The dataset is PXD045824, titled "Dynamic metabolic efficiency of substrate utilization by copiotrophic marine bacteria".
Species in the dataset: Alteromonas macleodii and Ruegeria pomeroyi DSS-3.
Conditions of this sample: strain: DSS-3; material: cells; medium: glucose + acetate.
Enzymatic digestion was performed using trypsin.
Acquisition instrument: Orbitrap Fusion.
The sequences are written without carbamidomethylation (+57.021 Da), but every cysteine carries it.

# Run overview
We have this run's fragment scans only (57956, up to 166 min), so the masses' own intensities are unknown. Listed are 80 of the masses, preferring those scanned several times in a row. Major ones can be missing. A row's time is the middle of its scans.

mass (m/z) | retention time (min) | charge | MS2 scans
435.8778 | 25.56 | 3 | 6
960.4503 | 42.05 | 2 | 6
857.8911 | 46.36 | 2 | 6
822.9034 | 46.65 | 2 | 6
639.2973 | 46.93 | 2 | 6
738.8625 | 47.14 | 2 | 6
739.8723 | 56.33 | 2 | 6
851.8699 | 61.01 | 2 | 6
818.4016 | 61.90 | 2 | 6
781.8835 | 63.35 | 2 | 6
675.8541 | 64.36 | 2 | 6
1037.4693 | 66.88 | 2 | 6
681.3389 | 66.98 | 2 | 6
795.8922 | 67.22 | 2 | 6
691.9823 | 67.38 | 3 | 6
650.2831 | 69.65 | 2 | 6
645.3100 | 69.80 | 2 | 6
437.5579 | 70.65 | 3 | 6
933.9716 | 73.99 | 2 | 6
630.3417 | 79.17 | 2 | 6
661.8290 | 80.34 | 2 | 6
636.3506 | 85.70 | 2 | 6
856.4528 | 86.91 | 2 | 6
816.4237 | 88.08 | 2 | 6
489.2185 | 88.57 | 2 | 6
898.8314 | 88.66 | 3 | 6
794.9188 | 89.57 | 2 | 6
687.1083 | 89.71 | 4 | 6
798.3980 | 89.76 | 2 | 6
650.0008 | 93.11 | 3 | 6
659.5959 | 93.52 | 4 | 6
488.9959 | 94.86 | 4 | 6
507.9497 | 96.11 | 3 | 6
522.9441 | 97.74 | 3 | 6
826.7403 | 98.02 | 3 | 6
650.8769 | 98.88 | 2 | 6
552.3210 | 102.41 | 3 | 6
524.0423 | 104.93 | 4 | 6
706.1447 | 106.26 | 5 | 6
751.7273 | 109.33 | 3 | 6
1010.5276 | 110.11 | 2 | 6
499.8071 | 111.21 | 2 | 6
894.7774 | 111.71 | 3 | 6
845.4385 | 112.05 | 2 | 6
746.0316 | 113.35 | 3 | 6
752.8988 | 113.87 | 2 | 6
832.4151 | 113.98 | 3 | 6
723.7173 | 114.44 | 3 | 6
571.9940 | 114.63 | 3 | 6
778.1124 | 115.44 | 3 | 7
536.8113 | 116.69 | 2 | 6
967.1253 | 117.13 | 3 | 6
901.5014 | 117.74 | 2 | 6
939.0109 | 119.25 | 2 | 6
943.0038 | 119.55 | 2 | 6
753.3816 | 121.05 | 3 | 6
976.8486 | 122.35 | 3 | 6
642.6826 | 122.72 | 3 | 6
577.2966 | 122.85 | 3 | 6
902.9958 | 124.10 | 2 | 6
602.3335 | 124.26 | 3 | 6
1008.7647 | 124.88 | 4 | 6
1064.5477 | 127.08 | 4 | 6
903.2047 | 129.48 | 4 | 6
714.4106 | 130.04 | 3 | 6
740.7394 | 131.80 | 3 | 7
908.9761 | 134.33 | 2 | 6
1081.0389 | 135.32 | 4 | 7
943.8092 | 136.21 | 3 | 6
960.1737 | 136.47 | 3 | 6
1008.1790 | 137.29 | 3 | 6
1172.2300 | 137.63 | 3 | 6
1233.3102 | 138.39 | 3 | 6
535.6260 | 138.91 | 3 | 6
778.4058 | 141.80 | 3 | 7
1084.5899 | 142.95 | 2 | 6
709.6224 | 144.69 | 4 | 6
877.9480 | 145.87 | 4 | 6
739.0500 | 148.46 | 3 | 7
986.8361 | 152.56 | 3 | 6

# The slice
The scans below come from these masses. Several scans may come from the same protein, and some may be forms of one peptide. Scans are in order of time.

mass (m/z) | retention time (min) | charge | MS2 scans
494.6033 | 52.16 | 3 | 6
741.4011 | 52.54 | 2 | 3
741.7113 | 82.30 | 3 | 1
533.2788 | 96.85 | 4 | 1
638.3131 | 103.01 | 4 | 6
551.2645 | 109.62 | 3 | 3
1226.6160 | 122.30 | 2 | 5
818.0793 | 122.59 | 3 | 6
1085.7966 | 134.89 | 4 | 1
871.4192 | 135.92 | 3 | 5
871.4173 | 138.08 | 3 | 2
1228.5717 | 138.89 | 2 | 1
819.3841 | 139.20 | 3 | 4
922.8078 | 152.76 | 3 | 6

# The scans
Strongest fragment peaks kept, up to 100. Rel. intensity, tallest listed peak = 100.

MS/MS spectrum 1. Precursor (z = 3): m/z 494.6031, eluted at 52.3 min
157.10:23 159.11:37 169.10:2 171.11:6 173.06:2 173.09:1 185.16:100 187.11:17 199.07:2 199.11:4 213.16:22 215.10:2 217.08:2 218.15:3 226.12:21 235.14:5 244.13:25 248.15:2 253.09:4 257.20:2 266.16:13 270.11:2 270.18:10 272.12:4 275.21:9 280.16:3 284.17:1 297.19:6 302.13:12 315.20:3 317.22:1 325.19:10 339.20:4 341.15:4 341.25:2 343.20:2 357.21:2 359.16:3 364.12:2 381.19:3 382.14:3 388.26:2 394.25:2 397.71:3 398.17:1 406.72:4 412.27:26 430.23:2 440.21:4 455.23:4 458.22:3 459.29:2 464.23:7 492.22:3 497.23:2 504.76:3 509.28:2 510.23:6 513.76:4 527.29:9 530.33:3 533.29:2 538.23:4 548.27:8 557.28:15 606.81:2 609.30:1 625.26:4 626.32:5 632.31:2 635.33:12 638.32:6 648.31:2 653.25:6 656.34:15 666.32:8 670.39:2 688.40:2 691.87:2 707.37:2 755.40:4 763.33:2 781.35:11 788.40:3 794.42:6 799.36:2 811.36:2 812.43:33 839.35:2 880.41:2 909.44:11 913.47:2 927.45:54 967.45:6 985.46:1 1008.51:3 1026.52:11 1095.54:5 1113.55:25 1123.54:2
Candidate peptides:
#1 VIGVSVDGVEDHKK	firm
From: Alkyl hydroperoxide reductase C (SPO3383, Q5LN29)
Peak annotations:
  275.21 y2
  412.27 y3
  527.29 y4
  656.34 y5
  755.40 y6
  812.43 y7
  406.72 y7²⁺
  927.45 y8
  464.23 y8²⁺
  1026.52 y9
  513.76 y9²⁺
  1113.55 y10
  557.28 y10²⁺
  606.81 y11²⁺
  635.33 y12²⁺
  691.87 y13²⁺
  213.16 b2
  270.18 b3
  257.20 y2-H2O
  394.25 y3-H2O
  509.28 y4-H2O
  638.32 y5-H2O
  794.42 y7-H2O
  397.71 y7-H2O²⁺
  909.44 y8-H2O
  455.23 y8-H2O²⁺
  1008.51 y9-H2O
  504.76 y9-H2O²⁺
  1095.54 y10-H2O
  548.27 y10-H2O²⁺
  626.32 y12-H2O²⁺
  185.16 a2
  157.10 int(GV)
  159.11 int(VS-CO)
  169.10 int(VS-H2O)
  171.11 int(IG)
  173.06 int(DG)
  187.11 int(VS)
  215.10 int(VD)
  226.12 int(GVS-H2O)
  244.13 int(GVS)
  253.09 int(DH)
  266.16 int(HK)
  272.12 int(VDG)
  302.13 int(SVD)
  343.20 int(GVSV)
  357.21 int(IGVS)
  359.16 int(SVDG)
  364.12 int(EDH-H2O)
  381.19 int(DHK)
  382.14 int(EDH)
  510.23 int(EDHK)
Another precursor seems to contribute: VYDTAGDAGTAAAVAK (3+), giving y2 218.15, y3 317.22, y4 388.26, y5 459.29, y6 530.33, y8 688.40

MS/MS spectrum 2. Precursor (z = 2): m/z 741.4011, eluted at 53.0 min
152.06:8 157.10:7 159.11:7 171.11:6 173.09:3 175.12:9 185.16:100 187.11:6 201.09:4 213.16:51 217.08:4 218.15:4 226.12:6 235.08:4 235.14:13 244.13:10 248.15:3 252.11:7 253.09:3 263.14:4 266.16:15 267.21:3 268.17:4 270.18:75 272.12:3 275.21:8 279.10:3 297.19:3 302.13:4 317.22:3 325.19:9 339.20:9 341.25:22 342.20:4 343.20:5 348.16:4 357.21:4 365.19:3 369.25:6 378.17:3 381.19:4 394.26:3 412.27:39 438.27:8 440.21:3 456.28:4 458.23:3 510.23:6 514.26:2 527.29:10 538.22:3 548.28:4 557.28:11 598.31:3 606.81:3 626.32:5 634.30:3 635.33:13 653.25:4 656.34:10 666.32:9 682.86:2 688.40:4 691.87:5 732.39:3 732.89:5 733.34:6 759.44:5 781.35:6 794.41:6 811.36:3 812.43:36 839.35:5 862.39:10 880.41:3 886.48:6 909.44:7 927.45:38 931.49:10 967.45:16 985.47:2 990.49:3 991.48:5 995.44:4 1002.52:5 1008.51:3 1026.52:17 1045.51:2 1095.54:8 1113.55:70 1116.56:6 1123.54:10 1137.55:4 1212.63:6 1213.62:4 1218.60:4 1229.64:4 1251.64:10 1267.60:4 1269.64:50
The same neutral mass as scan 1, at another charge. The peaks in common include scan 1's y7, y8, y9, y10, y10²⁺, y11²⁺, y12²⁺ and y13²⁺.
Candidate peptides:
#1 VIGVSVDGVEDHKK	firm
From: Alkyl hydroperoxide reductase C (SPO3383, Q5LN29)
Peak annotations:
  275.21 y2
  412.27 y3
  527.29 y4
  656.34 y5
  812.43 y7
  927.45 y8
  1026.52 y9
  1113.55 y10
  557.28 y10²⁺
  606.81 y11²⁺
  1269.64 y12
  635.33 y12²⁺
  691.87 y13²⁺
  213.16 b2
  270.18 b3
  369.25 b4
  456.28 b5
  394.26 y3-H2O
  794.41 y7-H2O
  909.44 y8-H2O
  1008.51 y9-H2O
  1095.54 y10-H2O
  548.28 y10-H2O²⁺
  1251.64 y12-H2O
  626.32 y12-H2O²⁺
  682.86 y13-H2O²⁺
  438.27 b5-H2O
  185.16 a2
  341.25 a4
  732.39 prec-H2O²⁺
  732.89 prec-NH3²⁺
  157.10 int(GV)
  159.11 int(VS-CO)
  171.11 int(IG)
  187.11 int(VS)
  226.12 int(GVS-H2O)
  244.13 int(GVS)
  253.09 int(DH)
  266.16 int(HK)
  272.12 int(VDG)
  302.13 int(SVD)
  343.20 int(GVSV)
  357.21 int(IGVS)
  381.19 int(DHK)
  510.23 int(EDHK)
Another precursor seems to contribute: VYDTAGDAGTAAAVAK (2+), giving y2 218.15, b2 263.14, y3 317.22, b3 378.17, y8 688.40, y9 759.44, y11 931.49, y12 1002.52, y14 1218.60

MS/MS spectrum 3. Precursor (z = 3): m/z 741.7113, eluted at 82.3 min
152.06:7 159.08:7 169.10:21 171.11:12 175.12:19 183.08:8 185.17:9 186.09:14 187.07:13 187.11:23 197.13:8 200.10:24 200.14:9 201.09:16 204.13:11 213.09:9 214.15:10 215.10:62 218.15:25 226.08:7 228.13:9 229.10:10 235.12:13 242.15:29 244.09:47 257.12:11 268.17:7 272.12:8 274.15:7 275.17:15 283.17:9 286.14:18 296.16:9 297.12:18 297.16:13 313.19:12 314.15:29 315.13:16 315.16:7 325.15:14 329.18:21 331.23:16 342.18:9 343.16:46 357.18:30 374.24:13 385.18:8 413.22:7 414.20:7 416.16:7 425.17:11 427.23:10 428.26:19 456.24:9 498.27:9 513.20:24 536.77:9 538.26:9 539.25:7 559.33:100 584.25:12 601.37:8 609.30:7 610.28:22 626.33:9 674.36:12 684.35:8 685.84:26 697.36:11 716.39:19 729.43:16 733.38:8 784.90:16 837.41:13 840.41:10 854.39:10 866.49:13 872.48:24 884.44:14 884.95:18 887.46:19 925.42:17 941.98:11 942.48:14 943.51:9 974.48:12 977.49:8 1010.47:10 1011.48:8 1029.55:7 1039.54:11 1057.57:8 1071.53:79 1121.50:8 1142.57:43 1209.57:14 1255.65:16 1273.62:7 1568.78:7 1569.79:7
Candidate peptides:
#1 VDAGIAQGQQIAPHYDPMLAK	firm
From: Acetyl-CoA carboxylase, biotin carboxylase, putative (SPO0579, Q5LVW6)
Peak annotations:
  218.15 y2
  331.23 y3
  559.33 y5
  674.36 y6
  837.41 y7
  974.48 y8
  1071.53 y9
  1142.57 y10
  1255.65 y11
  1568.78 y14
  784.90 y14²⁺
  884.44 y16²⁺
  215.10 b2
  286.14 b3
  343.16 b4
  456.24 b5
  840.41 b9
  200.14 y2-H2O
  325.15 b4-H2O
  187.11 a2
  315.16 a4
  242.15 int(AGI)
  244.09 int(DAG)
  257.12 int(AQG)
  313.19 int(IAQ)
  314.15 int(QGQ)
  342.18 int(PML)
  357.18 int(DAGI)
  413.22 int(PMLA)
  416.16 int(HYD)
  427.23 int(GQQI)
  884.95 y16²⁺ isotope
  1569.79 y14 isotope

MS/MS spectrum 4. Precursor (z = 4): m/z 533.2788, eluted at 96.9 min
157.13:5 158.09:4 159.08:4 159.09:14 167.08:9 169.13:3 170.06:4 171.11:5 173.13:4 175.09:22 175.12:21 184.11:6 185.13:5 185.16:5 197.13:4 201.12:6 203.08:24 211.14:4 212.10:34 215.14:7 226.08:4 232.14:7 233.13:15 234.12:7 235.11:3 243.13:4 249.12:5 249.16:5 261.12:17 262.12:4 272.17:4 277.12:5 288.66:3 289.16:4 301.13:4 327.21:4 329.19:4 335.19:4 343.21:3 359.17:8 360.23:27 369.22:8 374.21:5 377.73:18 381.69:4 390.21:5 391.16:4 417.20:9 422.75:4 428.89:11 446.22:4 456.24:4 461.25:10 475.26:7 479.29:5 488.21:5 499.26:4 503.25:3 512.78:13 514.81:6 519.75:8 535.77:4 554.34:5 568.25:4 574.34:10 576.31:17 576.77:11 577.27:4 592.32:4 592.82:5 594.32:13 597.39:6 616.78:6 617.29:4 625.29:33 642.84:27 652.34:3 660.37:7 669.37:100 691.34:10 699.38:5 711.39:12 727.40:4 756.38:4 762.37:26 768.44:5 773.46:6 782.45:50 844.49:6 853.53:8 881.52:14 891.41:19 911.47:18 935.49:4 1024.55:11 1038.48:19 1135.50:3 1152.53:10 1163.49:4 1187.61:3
Candidate peptides:
#1 GLRINDIVPNFEADTDKGR	firm
From: Alkyl hydroperoxide reductase C (SPO3383, Q5LN29)
Peak annotations:
  175.12 y1
  232.14 y2
  360.23 y3
  475.26 y4
  159.09 y4³⁺
  576.31 y5
  288.66 y5²⁺
  691.34 y6
  762.37 y7
  381.69 y7²⁺
  891.41 y8
  1038.48 y9
  519.75 y9²⁺
  1152.53 y10
  576.77 y10²⁺
  625.29 y11²⁺
  417.20 y11³⁺
  171.11 b2
  327.21 b3
  554.34 b5
  669.37 b6
  335.19 b6²⁺
  782.45 b7
  881.52 b8
  158.09 y1-NH3
  343.21 y3-NH3
  1135.50 y10-NH3
  568.25 y10-NH3²⁺
  616.78 y11-NH3²⁺
  652.34 b6-NH3
  853.53 a8
  169.13 int(VP-CO)
  184.11 int(PN-CO)
  197.13 int(VP)
  212.10 int(PN)
  234.12 int(NF-CO)
  249.12 int(FE-CO)
  262.12 int(NF)
  277.12 int(FE)
  359.17 int(PNF)
  391.16 int(NFE)
  488.21 int(PNFE)
  499.26 int(RIND)

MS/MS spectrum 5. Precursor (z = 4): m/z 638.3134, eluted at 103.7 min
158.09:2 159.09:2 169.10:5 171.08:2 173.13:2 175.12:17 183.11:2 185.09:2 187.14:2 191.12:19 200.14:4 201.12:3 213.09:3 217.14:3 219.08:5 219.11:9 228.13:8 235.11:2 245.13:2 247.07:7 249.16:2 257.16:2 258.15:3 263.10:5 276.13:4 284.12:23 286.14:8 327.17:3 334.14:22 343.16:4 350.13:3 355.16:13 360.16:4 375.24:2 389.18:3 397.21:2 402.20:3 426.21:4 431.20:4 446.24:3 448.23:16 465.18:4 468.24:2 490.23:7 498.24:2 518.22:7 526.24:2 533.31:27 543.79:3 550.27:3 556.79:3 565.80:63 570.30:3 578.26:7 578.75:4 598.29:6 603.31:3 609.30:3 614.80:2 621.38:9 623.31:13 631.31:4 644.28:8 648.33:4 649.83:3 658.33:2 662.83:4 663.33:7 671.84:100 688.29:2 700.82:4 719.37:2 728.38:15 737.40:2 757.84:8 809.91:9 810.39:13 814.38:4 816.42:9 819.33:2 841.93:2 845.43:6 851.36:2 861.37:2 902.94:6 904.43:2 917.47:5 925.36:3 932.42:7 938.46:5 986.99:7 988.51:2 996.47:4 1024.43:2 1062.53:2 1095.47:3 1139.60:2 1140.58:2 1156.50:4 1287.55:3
Candidate peptides:
#1 AFDMLPADAYLPDGRTPADSATVR	firm
From: Alkyl hydroperoxide reductase C (SPO3383, Q5LN29)
Peak annotations:
  175.12 y1
  375.24 y3
  533.31 y5
  648.33 y6
  719.37 y7
  816.42 y8
  917.47 y9
  565.80 y11²⁺
  623.31 y12²⁺
  671.84 y13²⁺
  448.23 y13³⁺
  728.38 y14²⁺
  809.91 y15²⁺
  845.43 y16²⁺
  902.94 y17²⁺
  938.46 y18²⁺
  986.99 y19²⁺
  658.33 y19³⁺
  219.11 b2
  334.14 b3
  465.18 b4
  578.26 b5
  861.37 b8
  932.42 b9
  158.09 y1-NH3
  257.16 y2-NH3
  631.31 y6-NH3
  556.79 y11-H2O²⁺
  614.80 y12-NH3²⁺
  662.83 y13-H2O²⁺
  663.33 y13-NH3²⁺
  191.12 a2
  550.27 a5
  169.10 int(PA)
  173.13 int(TV-CO)
  183.11 int(TV-H2O)
  185.09 int(PD-CO)
  201.12 int(TV)
  213.09 int(PD)
  217.14 int(ML-CO)
  219.08 int(DM-CO)
  235.11 int(AY)
  245.13 int(ML)
  247.07 int(DM)
  263.10 int(FD)
  284.12 int(PAD)
  350.13 int(DAY)
  355.16 int(PADA)
  360.16 int(DML)
  397.21 int(LPAD)
  426.21 int(PDGR)
  518.22 int(PADAY)

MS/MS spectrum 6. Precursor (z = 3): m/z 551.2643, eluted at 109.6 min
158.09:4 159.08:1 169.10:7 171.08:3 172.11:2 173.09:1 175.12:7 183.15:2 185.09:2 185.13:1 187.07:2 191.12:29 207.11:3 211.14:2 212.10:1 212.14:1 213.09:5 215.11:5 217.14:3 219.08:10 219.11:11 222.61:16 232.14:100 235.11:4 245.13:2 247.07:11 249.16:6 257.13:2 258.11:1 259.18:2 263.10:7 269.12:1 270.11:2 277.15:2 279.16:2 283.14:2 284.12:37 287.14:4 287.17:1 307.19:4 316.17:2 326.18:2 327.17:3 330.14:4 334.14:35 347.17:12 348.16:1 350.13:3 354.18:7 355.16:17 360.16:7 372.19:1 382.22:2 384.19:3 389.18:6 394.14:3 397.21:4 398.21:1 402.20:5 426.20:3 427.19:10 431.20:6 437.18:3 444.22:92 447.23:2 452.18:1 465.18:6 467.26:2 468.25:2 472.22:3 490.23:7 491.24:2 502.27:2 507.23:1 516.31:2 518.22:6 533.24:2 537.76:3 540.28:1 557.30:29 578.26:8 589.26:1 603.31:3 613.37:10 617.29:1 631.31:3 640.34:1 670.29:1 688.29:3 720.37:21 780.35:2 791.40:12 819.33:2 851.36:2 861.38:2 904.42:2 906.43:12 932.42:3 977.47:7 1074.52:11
Against scan 5, the neutral mass is about 898.45 Da lighter. Shared peaks include that scan's b2, b3, b4, b5, b8, b9 and y1. Moved by the same mass, divided by the ion's charge: scan 5's y13²⁺ to 222.61 (y4²⁺ here), y14²⁺ to 279.16 (y5²⁺ here), y19²⁺ to 537.76 (y10²⁺ here).
Candidate peptides:
#1 AFDMLPADAYLPDGR	firm
From: Alkyl hydroperoxide reductase C (SPO3383, Q5LN29)
Peak annotations:
  175.12 y1
  232.14 y2
  347.17 y3
  444.22 y4
  222.61 y4²⁺
  557.30 y5
  279.16 y5²⁺
  720.37 y6
  791.40 y7
  906.43 y8
  977.47 y9
  1074.52 y10
  537.76 y10²⁺
  219.11 b2
  334.14 b3
  465.18 b4
  578.26 b5
  861.38 b8
  932.42 b9
  158.09 y1-NH3
  215.11 y2-NH3
  330.14 y3-NH3
  427.19 y4-NH3
  540.28 y5-NH3
  191.12 a2
  437.18 a4
  904.42 a9
  159.08 int(AD-CO)
  169.10 int(PA)
  183.15 int(LP-CO)
  185.09 int(PD-CO)
  187.07 int(AD)
  207.11 int(AY-CO)
  211.14 int(LP)
  213.09 int(PD)
  217.14 int(ML-CO)
  219.08 int(DM-CO)
  235.11 int(AY)
  245.13 int(ML)
  247.07 int(DM)
  249.16 int(YL-CO)
  258.11 int(ADA)
  263.10 int(FD)
  270.11 int(PDG)
  277.15 int(YL)
  284.12 int(PAD)
  350.13 int(DAY)
  355.16 int(PADA)
  360.16 int(DML)
  394.14 int(FDM)
  397.21 int(LPAD)
  507.23 int(FDML)
  518.22 int(PADAY)
  631.31 int(PADAYL)

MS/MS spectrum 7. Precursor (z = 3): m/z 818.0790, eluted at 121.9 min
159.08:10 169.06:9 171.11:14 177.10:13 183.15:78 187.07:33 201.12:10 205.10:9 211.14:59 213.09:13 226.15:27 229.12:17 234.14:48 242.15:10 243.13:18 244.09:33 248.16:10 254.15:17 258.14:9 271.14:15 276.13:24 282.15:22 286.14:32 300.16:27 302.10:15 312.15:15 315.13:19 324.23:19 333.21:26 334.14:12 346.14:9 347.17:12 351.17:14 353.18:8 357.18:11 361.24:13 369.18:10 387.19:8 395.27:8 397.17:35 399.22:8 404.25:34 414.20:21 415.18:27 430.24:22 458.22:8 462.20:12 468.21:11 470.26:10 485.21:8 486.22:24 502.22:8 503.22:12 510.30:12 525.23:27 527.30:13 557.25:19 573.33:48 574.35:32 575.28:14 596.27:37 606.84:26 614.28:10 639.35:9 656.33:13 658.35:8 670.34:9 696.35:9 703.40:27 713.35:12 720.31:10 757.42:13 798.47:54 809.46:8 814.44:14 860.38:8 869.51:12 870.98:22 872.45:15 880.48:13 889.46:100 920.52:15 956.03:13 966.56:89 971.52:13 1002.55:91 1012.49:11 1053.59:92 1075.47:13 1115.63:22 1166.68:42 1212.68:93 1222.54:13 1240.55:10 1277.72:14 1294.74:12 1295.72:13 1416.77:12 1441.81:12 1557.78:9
Candidate peptides:
#1 GDIESFAGTSAGFPIIADEGLAVSK	firm
From: Alkyl hydroperoxide reductase C (SPO3383, Q5LN29)
Peak annotations:
  234.14 y2
  333.21 y3
  404.25 y4
  574.35 y6
  703.40 y7
  889.46 y9
  1002.55 y10
  1115.63 y11
  1212.68 y12
  606.84 y12²⁺
  1416.77 y14
  286.14 b3
  415.18 b4
  502.22 b5
  1240.55 b13
  397.17 b4-H2O
  860.38 b9-H2O
  1075.47 b12-H2O
  1222.54 b13-H2O
  258.14 a3
  387.19 a4
  242.15 int(GLA)
  276.13 int(FAG)
  302.10 int(DEG)
  324.23 int(PII)
Another precursor seems to contribute: EGLDQAVLDAFQISPAPKPDLTK (3+), giving b2 187.07, y2 248.16, b3 300.16, y3 361.24, y5 573.33, b6 614.28, b7 713.35, y7 798.47, y8 869.51, y9 966.56, b10 1012.49, y10 1053.59, y11 1166.68, y12 1294.74, y13 1441.81

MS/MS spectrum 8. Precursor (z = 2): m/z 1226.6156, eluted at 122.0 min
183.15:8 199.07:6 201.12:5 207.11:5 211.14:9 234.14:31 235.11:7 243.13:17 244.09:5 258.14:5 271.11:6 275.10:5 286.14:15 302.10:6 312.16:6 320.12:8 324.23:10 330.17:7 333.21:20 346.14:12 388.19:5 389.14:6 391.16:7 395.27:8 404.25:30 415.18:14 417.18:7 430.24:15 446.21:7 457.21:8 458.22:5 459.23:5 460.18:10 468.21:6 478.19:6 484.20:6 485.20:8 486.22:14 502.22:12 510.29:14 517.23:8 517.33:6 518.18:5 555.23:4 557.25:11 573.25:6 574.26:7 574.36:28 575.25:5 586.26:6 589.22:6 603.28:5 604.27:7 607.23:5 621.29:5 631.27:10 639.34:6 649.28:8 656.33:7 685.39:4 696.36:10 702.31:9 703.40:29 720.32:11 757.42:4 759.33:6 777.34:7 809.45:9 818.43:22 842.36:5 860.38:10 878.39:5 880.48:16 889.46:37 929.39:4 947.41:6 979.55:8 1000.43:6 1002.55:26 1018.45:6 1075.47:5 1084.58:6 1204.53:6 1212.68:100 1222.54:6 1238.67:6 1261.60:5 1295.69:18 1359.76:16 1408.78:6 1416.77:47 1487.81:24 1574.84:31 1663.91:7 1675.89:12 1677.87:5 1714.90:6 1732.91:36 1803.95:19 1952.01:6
Same neutral mass as scan 7, at another charge and at about the same time. Recurring here: scan 7's y3, y4, y6, y7, y9, y10, y12 and y14.
Candidate peptides:
#1 GDIESFAGTSAGFPIIADEGLAVSK	firm
From: Alkyl hydroperoxide reductase C (SPO3383, Q5LN29)
Peak annotations:
  234.14 y2
  333.21 y3
  404.25 y4
  517.33 y5
  574.36 y6
  703.40 y7
  818.43 y8
  889.46 y9
  1002.55 y10
  1212.68 y12
  1359.76 y13
  1416.77 y14
  1487.81 y15
  1574.84 y16
  1675.89 y17
  1732.91 y18
  1803.95 y19
  286.14 b3
  415.18 b4
  502.22 b5
  649.28 b6
  720.32 b7
  777.34 b8
  878.39 b9
  685.39 y7-H2O
  1714.90 y18-H2O
  484.20 b5-H2O
  631.27 b6-H2O
  702.31 b7-H2O
  759.33 b8-H2O
  860.38 b9-H2O
  947.41 b10-H2O
  1018.45 b11-H2O
  1075.47 b12-H2O
  1222.54 b13-H2O
  258.14 a3
  621.29 a6
  183.15 int(PI-CO)
  207.11 int(SF-CO)
  211.14 int(PI)
  235.11 int(SF)
  243.13 int(IE)
  302.10 int(DEG)
  312.16 int(IES-H2O)
  324.23 int(PII)
  330.17 int(IES)
  395.27 int(PIIA)
  510.29 int(PIIAD)
  639.34 int(PIIADE)

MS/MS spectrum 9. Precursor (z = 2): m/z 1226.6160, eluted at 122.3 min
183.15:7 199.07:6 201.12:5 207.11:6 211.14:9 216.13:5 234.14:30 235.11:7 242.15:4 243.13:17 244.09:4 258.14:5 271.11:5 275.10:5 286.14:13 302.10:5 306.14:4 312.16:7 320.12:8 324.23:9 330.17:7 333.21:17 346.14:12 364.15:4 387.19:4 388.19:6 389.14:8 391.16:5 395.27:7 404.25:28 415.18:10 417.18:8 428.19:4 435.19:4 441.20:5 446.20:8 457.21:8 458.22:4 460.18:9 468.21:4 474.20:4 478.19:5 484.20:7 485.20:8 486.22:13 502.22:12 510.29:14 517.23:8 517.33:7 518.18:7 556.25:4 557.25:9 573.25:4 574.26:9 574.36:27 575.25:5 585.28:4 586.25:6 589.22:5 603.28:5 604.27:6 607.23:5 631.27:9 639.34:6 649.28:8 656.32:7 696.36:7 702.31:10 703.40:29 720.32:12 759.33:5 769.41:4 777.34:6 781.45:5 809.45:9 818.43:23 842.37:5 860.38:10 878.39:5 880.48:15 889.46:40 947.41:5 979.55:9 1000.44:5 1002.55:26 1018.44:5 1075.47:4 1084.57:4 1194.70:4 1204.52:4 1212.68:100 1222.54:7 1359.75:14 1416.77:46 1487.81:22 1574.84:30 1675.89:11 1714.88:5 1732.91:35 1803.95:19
Same precursor as scan 8 and at about the same time. The peaks in common include that scan's y12, y13, y14, y15, y16, y17, y18 and y19.
Candidate peptides:
#1 GDIESFAGTSAGFPIIADEGLAVSK	firm
From: Alkyl hydroperoxide reductase C (SPO3383, Q5LN29)
Peak annotations:
  234.14 y2
  333.21 y3
  404.25 y4
  517.33 y5
  574.36 y6
  703.40 y7
  818.43 y8
  889.46 y9
  1002.55 y10
  1212.68 y12
  1359.75 y13
  1416.77 y14
  1487.81 y15
  1574.84 y16
  1675.89 y17
  1732.91 y18
  1803.95 y19
  286.14 b3
  415.18 b4
  502.22 b5
  649.28 b6
  720.32 b7
  777.34 b8
  878.39 b9
  216.13 y2-H2O
  484.20 b5-H2O
  631.27 b6-H2O
  702.31 b7-H2O
  759.33 b8-H2O
  860.38 b9-H2O
  947.41 b10-H2O
  1018.44 b11-H2O
  1075.47 b12-H2O
  1222.54 b13-H2O
  258.14 a3
  183.15 int(PI-CO)
  207.11 int(SF-CO)
  211.14 int(PI)
  235.11 int(SF)
  242.15 int(GLA)
  243.13 int(IE)
  302.10 int(DEG)
  306.14 int(SFA)
  312.16 int(IES-H2O)
  324.23 int(PII)
  330.17 int(IES)
  346.14 int(ESF-H2O)
  364.15 int(ESF)
  395.27 int(PIIA)
  435.19 int(ESFA)
  510.29 int(PIIAD)
  639.34 int(PIIADE)

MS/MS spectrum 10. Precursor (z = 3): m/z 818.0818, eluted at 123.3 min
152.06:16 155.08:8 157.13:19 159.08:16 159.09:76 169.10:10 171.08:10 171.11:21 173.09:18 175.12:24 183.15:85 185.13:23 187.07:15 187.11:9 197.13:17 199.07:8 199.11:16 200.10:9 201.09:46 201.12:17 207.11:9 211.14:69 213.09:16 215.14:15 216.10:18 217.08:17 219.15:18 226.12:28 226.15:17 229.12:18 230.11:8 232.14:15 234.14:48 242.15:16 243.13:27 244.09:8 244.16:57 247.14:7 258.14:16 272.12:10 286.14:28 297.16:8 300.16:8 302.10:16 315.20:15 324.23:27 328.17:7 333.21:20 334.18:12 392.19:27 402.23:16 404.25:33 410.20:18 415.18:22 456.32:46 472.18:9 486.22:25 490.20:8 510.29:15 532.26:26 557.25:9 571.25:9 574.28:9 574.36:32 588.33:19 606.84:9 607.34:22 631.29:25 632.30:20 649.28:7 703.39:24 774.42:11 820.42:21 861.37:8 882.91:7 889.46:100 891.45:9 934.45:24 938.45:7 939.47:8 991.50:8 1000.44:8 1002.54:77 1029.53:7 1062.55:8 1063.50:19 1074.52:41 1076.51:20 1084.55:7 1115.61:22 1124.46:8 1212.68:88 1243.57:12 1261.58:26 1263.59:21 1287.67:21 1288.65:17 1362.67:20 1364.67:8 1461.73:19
Same neutral mass as scan 9, in a different charge state. Shared peaks include that scan's y2, y3, y4, y6, y7, y9, y10 and y12.
Candidate peptides:
#1 GDIESFAGTSAGFPIIADEGLAVSK	firm
From: Alkyl hydroperoxide reductase C (SPO3383, Q5LN29)
Peak annotations:
  234.14 y2
  333.21 y3
  404.25 y4
  574.36 y6
  703.39 y7
  889.46 y9
  1002.54 y10
  1212.68 y12
  606.84 y12²⁺
  286.14 b3
  415.18 b4
  649.28 b6
  315.20 y3-H2O
  258.14 a3
  216.10 int(SAG)
  230.11 int(AGT)
  242.15 int(GLA)
  300.16 int(IAD)
  302.10 int(DEG)
  324.23 int(PII)
  510.29 int(PIIAD)

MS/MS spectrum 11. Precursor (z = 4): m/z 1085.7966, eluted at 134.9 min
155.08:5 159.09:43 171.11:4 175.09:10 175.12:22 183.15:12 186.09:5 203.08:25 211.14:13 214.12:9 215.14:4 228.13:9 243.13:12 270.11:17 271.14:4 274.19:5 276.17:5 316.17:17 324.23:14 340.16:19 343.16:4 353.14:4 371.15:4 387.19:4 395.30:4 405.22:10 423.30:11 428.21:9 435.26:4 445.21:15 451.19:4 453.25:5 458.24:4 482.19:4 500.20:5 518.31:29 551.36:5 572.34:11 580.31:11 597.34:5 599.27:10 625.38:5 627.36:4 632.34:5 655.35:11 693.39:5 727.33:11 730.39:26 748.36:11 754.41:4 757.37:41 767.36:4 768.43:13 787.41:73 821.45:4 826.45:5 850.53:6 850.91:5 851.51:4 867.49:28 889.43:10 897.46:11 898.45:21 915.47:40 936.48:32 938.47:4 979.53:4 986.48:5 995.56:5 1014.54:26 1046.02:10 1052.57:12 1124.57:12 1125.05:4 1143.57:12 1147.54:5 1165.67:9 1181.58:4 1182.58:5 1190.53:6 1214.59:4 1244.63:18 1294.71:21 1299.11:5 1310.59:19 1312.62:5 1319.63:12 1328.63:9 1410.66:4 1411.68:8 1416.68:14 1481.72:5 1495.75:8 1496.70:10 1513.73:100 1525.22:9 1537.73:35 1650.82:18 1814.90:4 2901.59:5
Candidate peptides: no peptide assigned

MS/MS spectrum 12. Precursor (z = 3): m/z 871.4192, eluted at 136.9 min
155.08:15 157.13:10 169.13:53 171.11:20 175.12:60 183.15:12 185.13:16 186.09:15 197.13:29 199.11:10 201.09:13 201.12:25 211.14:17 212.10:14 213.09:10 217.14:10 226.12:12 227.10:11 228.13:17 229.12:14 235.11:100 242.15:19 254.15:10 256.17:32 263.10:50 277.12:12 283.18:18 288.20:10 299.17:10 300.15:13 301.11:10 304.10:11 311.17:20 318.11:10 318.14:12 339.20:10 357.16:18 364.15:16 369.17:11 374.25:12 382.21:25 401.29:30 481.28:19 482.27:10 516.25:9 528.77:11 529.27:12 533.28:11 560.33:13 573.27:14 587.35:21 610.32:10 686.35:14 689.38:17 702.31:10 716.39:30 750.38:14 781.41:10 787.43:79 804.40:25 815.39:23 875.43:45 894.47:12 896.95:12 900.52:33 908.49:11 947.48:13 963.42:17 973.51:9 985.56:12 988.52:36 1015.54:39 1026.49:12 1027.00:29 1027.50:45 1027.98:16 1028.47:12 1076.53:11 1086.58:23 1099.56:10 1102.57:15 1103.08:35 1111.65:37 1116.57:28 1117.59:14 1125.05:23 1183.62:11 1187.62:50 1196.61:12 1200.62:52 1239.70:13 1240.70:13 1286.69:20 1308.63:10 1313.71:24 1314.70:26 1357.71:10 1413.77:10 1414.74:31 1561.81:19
Candidate peptides:
#1 DFTPVCTTEFGAVAQLADEWAKR	firm
From: Alkyl hydroperoxide reductase C (SPO3383, Q5LN29)
Peak annotations:
  175.12 y1
  374.25 y3
  560.33 y4
  689.38 y5
  804.40 y6
  875.43 y7
  988.52 y8
  1116.57 y9
  1187.62 y10
  1286.69 y11
  1357.71 y12
  1414.74 y13
  1561.81 y14
  781.41 y14²⁺
  1027.00 y18²⁺
  1076.53 y19²⁺
  1125.05 y20²⁺
  750.38 y20³⁺
  263.10 b2
  364.15 b3
  1099.56 y9-NH3
  235.11 a2
  228.13 int(GAV)
  242.15 int(AVA)
  299.17 int(VAQ)
  300.15 int(LAD)
  357.16 int(PVC)
  1027.50 y18²⁺ isotope
Another precursor seems to contribute: AAIMEGLEPGGVAVLNADIAEADILR (3+), giving b3 256.17, y2 288.20, y3 401.29, b5 516.25, b6 573.27, y5 587.35, b7 686.35, y6 716.39, y7 787.43, y8 900.52, y9 1015.54, b11 1026.49, y10 1086.58, b13 1196.61, y11 1200.62, y12 1313.71

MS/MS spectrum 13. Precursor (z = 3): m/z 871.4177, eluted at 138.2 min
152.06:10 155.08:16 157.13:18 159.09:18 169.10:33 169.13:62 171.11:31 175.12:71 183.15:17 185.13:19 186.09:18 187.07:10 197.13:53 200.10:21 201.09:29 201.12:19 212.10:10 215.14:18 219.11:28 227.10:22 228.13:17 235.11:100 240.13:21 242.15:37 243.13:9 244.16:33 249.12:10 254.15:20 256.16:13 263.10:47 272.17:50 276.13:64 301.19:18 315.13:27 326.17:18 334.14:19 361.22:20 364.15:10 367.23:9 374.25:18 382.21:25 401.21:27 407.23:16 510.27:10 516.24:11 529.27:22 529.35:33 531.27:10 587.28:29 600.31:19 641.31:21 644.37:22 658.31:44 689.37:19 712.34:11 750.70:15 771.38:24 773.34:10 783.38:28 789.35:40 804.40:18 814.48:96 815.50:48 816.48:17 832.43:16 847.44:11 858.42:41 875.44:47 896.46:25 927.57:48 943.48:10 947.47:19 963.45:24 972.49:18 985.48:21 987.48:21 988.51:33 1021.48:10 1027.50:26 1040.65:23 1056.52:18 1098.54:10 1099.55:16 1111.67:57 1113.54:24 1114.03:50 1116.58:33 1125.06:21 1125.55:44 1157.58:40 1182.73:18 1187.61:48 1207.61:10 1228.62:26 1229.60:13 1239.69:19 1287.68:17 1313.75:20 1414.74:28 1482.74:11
Same precursor as scan 12. The peaks in common include that scan's y5, y6, y7, y8, y9, y10, y13 and y20²⁺.
Candidate peptides:
#1 DFTPVCTTEFGAVAQLADEWAKR	firm
From: Alkyl hydroperoxide reductase C (SPO3383, Q5LN29)
Peak annotations:
  175.12 y1
  374.25 y3
  689.37 y5
  804.40 y6
  875.44 y7
  988.51 y8
  1116.58 y9
  1187.61 y10
  1414.74 y13
  896.46 y16²⁺
  1125.06 y20²⁺
  263.10 b2
  364.15 b3
  858.42 y7-NH3
  1099.55 y9-NH3
  235.11 a2
  228.13 int(GAV)
  242.15 int(AVA)
  276.13 int(FGA)
  334.14 int(EFG)
  159.09 W immonium
  1125.55 y20²⁺ isotope
Another precursor seems to contribute: GQAM[Oxidation]QSAVPVGQGAMAAILGLDLAAVR (3+), giving b2 186.09, y5 529.35, y6 644.37, b8 789.35, y8 814.48, b10 985.48, y13 1313.75

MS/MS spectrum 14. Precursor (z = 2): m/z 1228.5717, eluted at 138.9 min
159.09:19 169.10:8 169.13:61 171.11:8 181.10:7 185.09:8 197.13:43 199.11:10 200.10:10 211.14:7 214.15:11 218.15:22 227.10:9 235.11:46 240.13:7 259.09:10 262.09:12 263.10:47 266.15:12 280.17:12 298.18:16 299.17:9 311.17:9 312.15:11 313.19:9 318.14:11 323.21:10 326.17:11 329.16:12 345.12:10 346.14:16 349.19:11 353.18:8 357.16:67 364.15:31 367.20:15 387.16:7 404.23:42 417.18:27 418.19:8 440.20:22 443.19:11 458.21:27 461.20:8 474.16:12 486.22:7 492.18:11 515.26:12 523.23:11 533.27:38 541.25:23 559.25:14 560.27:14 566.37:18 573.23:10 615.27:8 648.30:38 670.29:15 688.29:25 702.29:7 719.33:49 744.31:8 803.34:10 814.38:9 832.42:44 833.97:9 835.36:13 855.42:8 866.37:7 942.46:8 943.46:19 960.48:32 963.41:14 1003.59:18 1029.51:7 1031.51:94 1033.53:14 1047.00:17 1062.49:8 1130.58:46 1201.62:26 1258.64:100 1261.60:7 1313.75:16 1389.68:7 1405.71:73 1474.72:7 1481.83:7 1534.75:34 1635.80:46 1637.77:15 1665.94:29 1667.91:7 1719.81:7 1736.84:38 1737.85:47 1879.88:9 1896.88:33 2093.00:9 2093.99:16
Relative to scan 13, the neutral mass is about 156.10 Da lighter. Shared peaks include scan 13's b2 and b3. Shifted by that mass: that scan's y3 to 218.15 (y2 here), y5 to 533.27 (y4 here), y6 to 648.30 (y5 here), y7 to 719.33 (y6 here), y8 to 832.42 (y7 here).
Candidate peptides:
#1 DFTPVCTTEFGAVAQLADEWAK	firm
From: Alkyl hydroperoxide reductase C (SPO3383, Q5LN29)
Peak annotations:
  218.15 y2
  404.23 y3
  533.27 y4
  648.30 y5
  719.33 y6
  832.42 y7
  960.48 y8
  1031.51 y9
  1130.58 y10
  1201.62 y11
  1258.64 y12
  1405.71 y13
  1534.75 y14
  1635.80 y15
  1736.84 y16
  1896.88 y17
  2093.00 y19
  1047.00 y19²⁺
  263.10 b2
  364.15 b3
  461.20 b4
  560.27 b5
  515.26 y4-H2O
  942.46 y8-H2O
  943.46 y8-NH3
  346.14 b3-H2O
  443.19 b4-H2O
  702.29 b6-H2O
  803.34 b7-H2O
  1719.81 b16-H2O
  235.11 a2
  169.13 int(PV-CO)
  171.11 int(AV)
  181.10 int(TP-H2O)
  197.13 int(PV)
  199.11 int(TP)
  200.10 int(AQ)
  262.09 int(CT)
  280.17 int(TPV-H2O)
  298.18 int(TPV)
  299.17 int(VAQ)
  313.19 int(AQL)
  357.16 int(PVC)
  458.21 int(TPVC)
  492.18 int(CTTE)
  559.25 int(PVCTT)
  688.29 int(PVCTTE)
  159.09 W immonium
  1737.85 y16 isotope
  2093.99 y19 isotope

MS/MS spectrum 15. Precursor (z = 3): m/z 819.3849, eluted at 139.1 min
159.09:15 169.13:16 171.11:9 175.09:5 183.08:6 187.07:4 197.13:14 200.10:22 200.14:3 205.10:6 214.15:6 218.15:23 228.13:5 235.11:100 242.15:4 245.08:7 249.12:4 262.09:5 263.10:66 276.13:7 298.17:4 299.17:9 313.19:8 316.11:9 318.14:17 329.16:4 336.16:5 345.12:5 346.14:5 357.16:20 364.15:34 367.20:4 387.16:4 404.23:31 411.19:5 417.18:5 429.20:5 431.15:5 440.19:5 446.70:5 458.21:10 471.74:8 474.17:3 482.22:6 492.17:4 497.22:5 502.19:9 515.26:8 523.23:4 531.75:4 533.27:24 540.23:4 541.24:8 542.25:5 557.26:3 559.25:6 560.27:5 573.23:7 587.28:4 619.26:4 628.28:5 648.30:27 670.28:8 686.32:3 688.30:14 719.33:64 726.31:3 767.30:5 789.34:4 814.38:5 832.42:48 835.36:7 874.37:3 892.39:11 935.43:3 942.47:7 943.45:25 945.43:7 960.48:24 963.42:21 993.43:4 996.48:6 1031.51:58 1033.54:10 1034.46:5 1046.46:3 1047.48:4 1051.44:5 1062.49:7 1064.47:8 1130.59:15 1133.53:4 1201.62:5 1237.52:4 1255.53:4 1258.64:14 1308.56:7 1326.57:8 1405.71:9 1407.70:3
Same neutral mass as scan 14, in a different charge state and at about the same time. Recurring here: scan 14's y6, y7, y8, y9, y10, y11, y12 and y13.
Candidate peptides:
#1 DFTPVCTTEFGAVAQLADEWAK	firm
From: Alkyl hydroperoxide reductase C (SPO3383, Q5LN29)
Peak annotations:
  218.15 y2
  404.23 y3
  533.27 y4
  648.30 y5
  719.33 y6
  832.42 y7
  960.48 y8
  1031.51 y9
  1130.59 y10
  1201.62 y11
  1258.64 y12
  1405.71 y13
  263.10 b2
  364.15 b3
  560.27 b5
  1051.44 b9
  1255.53 b11
  1326.57 b12
  200.14 y2-H2O
  515.26 y4-H2O
  942.47 y8-H2O
  943.45 y8-NH3
  471.74 y8-H2O²⁺
  346.14 b3-H2O
  542.25 b5-H2O
  1237.52 b11-H2O
  1308.56 b12-H2O
  235.11 a2
  336.16 a3
  169.13 int(PV-CO)
  171.11 int(AV)
  187.07 int(AD)
  197.13 int(PV)
  200.10 int(AQ)
  205.10 int(FG)
  214.15 int(QL-CO)
  228.13 int(GAV)
  242.15 int(QL)
  245.08 int(DE)
  249.12 int(FT)
  262.09 int(CT)
  276.13 int(FGA)
  298.17 int(TPV)
  299.17 int(VAQ)
  313.19 int(AQL)
  316.11 int(ADE)
  357.16 int(PVC)
  429.20 int(LADE)
  431.15 int(DEW)
  458.21 int(TPVC)
  492.17 int(CTTE)
  502.19 int(ADEW)
  559.25 int(PVCTT)
  688.30 int(PVCTTE)
  159.09 W immonium

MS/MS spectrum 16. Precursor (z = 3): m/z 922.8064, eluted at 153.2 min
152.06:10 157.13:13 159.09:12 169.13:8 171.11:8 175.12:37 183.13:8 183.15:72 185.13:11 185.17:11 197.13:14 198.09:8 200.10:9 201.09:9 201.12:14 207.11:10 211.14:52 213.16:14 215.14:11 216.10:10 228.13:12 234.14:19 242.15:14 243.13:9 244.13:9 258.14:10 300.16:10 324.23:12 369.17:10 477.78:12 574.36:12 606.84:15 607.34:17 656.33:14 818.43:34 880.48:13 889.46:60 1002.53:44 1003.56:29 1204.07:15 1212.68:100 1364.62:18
Relative to scan 10, this peptide measures about 314.17 Da heavier. Shared peaks include scan 10's y2, y6, y9, y12 and y12²⁺.
Candidate peptides:
#1 WKGDIESFAGTSAGFPIIADEGLAVSK	tentative
From: Alkyl hydroperoxide reductase C (SPO3383, Q5LN29), if the peptide is right
Peak annotations:
  234.14 y2
  574.36 y6
  818.43 y8
  889.46 y9
  1212.68 y12
  606.84 y12²⁺
  198.09 int(SAG-H2O)
  216.10 int(SAG)
  242.15 int(GLA)
  258.14 int(AVS)
  324.23 int(PII)
  159.09 W immonium
  607.34 y12²⁺ isotope

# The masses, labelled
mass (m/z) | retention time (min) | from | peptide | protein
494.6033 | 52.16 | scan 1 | VIGVSVDGVEDHKK | Alkyl hydroperoxide reductase C (Q5LN29)
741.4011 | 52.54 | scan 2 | VIGVSVDGVEDHKK | Alkyl hydroperoxide reductase C (Q5LN29)
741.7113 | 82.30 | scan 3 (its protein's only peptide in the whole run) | VDAGIAQGQQIAPHYDPMLAK | Acetyl-CoA carboxylase, biotin carboxylase, putative (Q5LVW6) (rests on one peptide)
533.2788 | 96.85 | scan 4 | GLRINDIVPNFEADTDKGR | Alkyl hydroperoxide reductase C (Q5LN29)
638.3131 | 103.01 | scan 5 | AFDMLPADAYLPDGRTPADSATVR | Alkyl hydroperoxide reductase C (Q5LN29)
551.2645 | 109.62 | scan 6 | AFDMLPADAYLPDGR | Alkyl hydroperoxide reductase C (Q5LN29)
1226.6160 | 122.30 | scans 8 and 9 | GDIESFAGTSAGFPIIADEGLAVSK | Alkyl hydroperoxide reductase C (Q5LN29)
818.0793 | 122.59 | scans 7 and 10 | GDIESFAGTSAGFPIIADEGLAVSK | Alkyl hydroperoxide reductase C (Q5LN29)
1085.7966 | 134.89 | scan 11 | not assigned | -
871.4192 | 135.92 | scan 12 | DFTPVCTTEFGAVAQLADEWAKR | Alkyl hydroperoxide reductase C (Q5LN29)
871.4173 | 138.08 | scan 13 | DFTPVCTTEFGAVAQLADEWAKR | Alkyl hydroperoxide reductase C (Q5LN29)
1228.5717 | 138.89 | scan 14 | DFTPVCTTEFGAVAQLADEWAK | Alkyl hydroperoxide reductase C (Q5LN29)
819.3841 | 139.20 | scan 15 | DFTPVCTTEFGAVAQLADEWAK | Alkyl hydroperoxide reductase C (Q5LN29)
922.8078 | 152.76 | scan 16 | WKGDIESFAGTSAGFPIIADEGLAVSK (uncertain) | Alkyl hydroperoxide reductase C (Q5LN29), if the peptide is right

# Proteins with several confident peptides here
- Scans 1, 2, 4, 5, 6, 7, 8, 9, 10, 12, 13, 14 and 15: 7 peptides of Alkyl hydroperoxide reductase C (SPO3383, Q5LN29). These scans cover residues 2-20, 40-62, 66-79 and 82-130 of its 217 residues. Scan 16 may belong here too.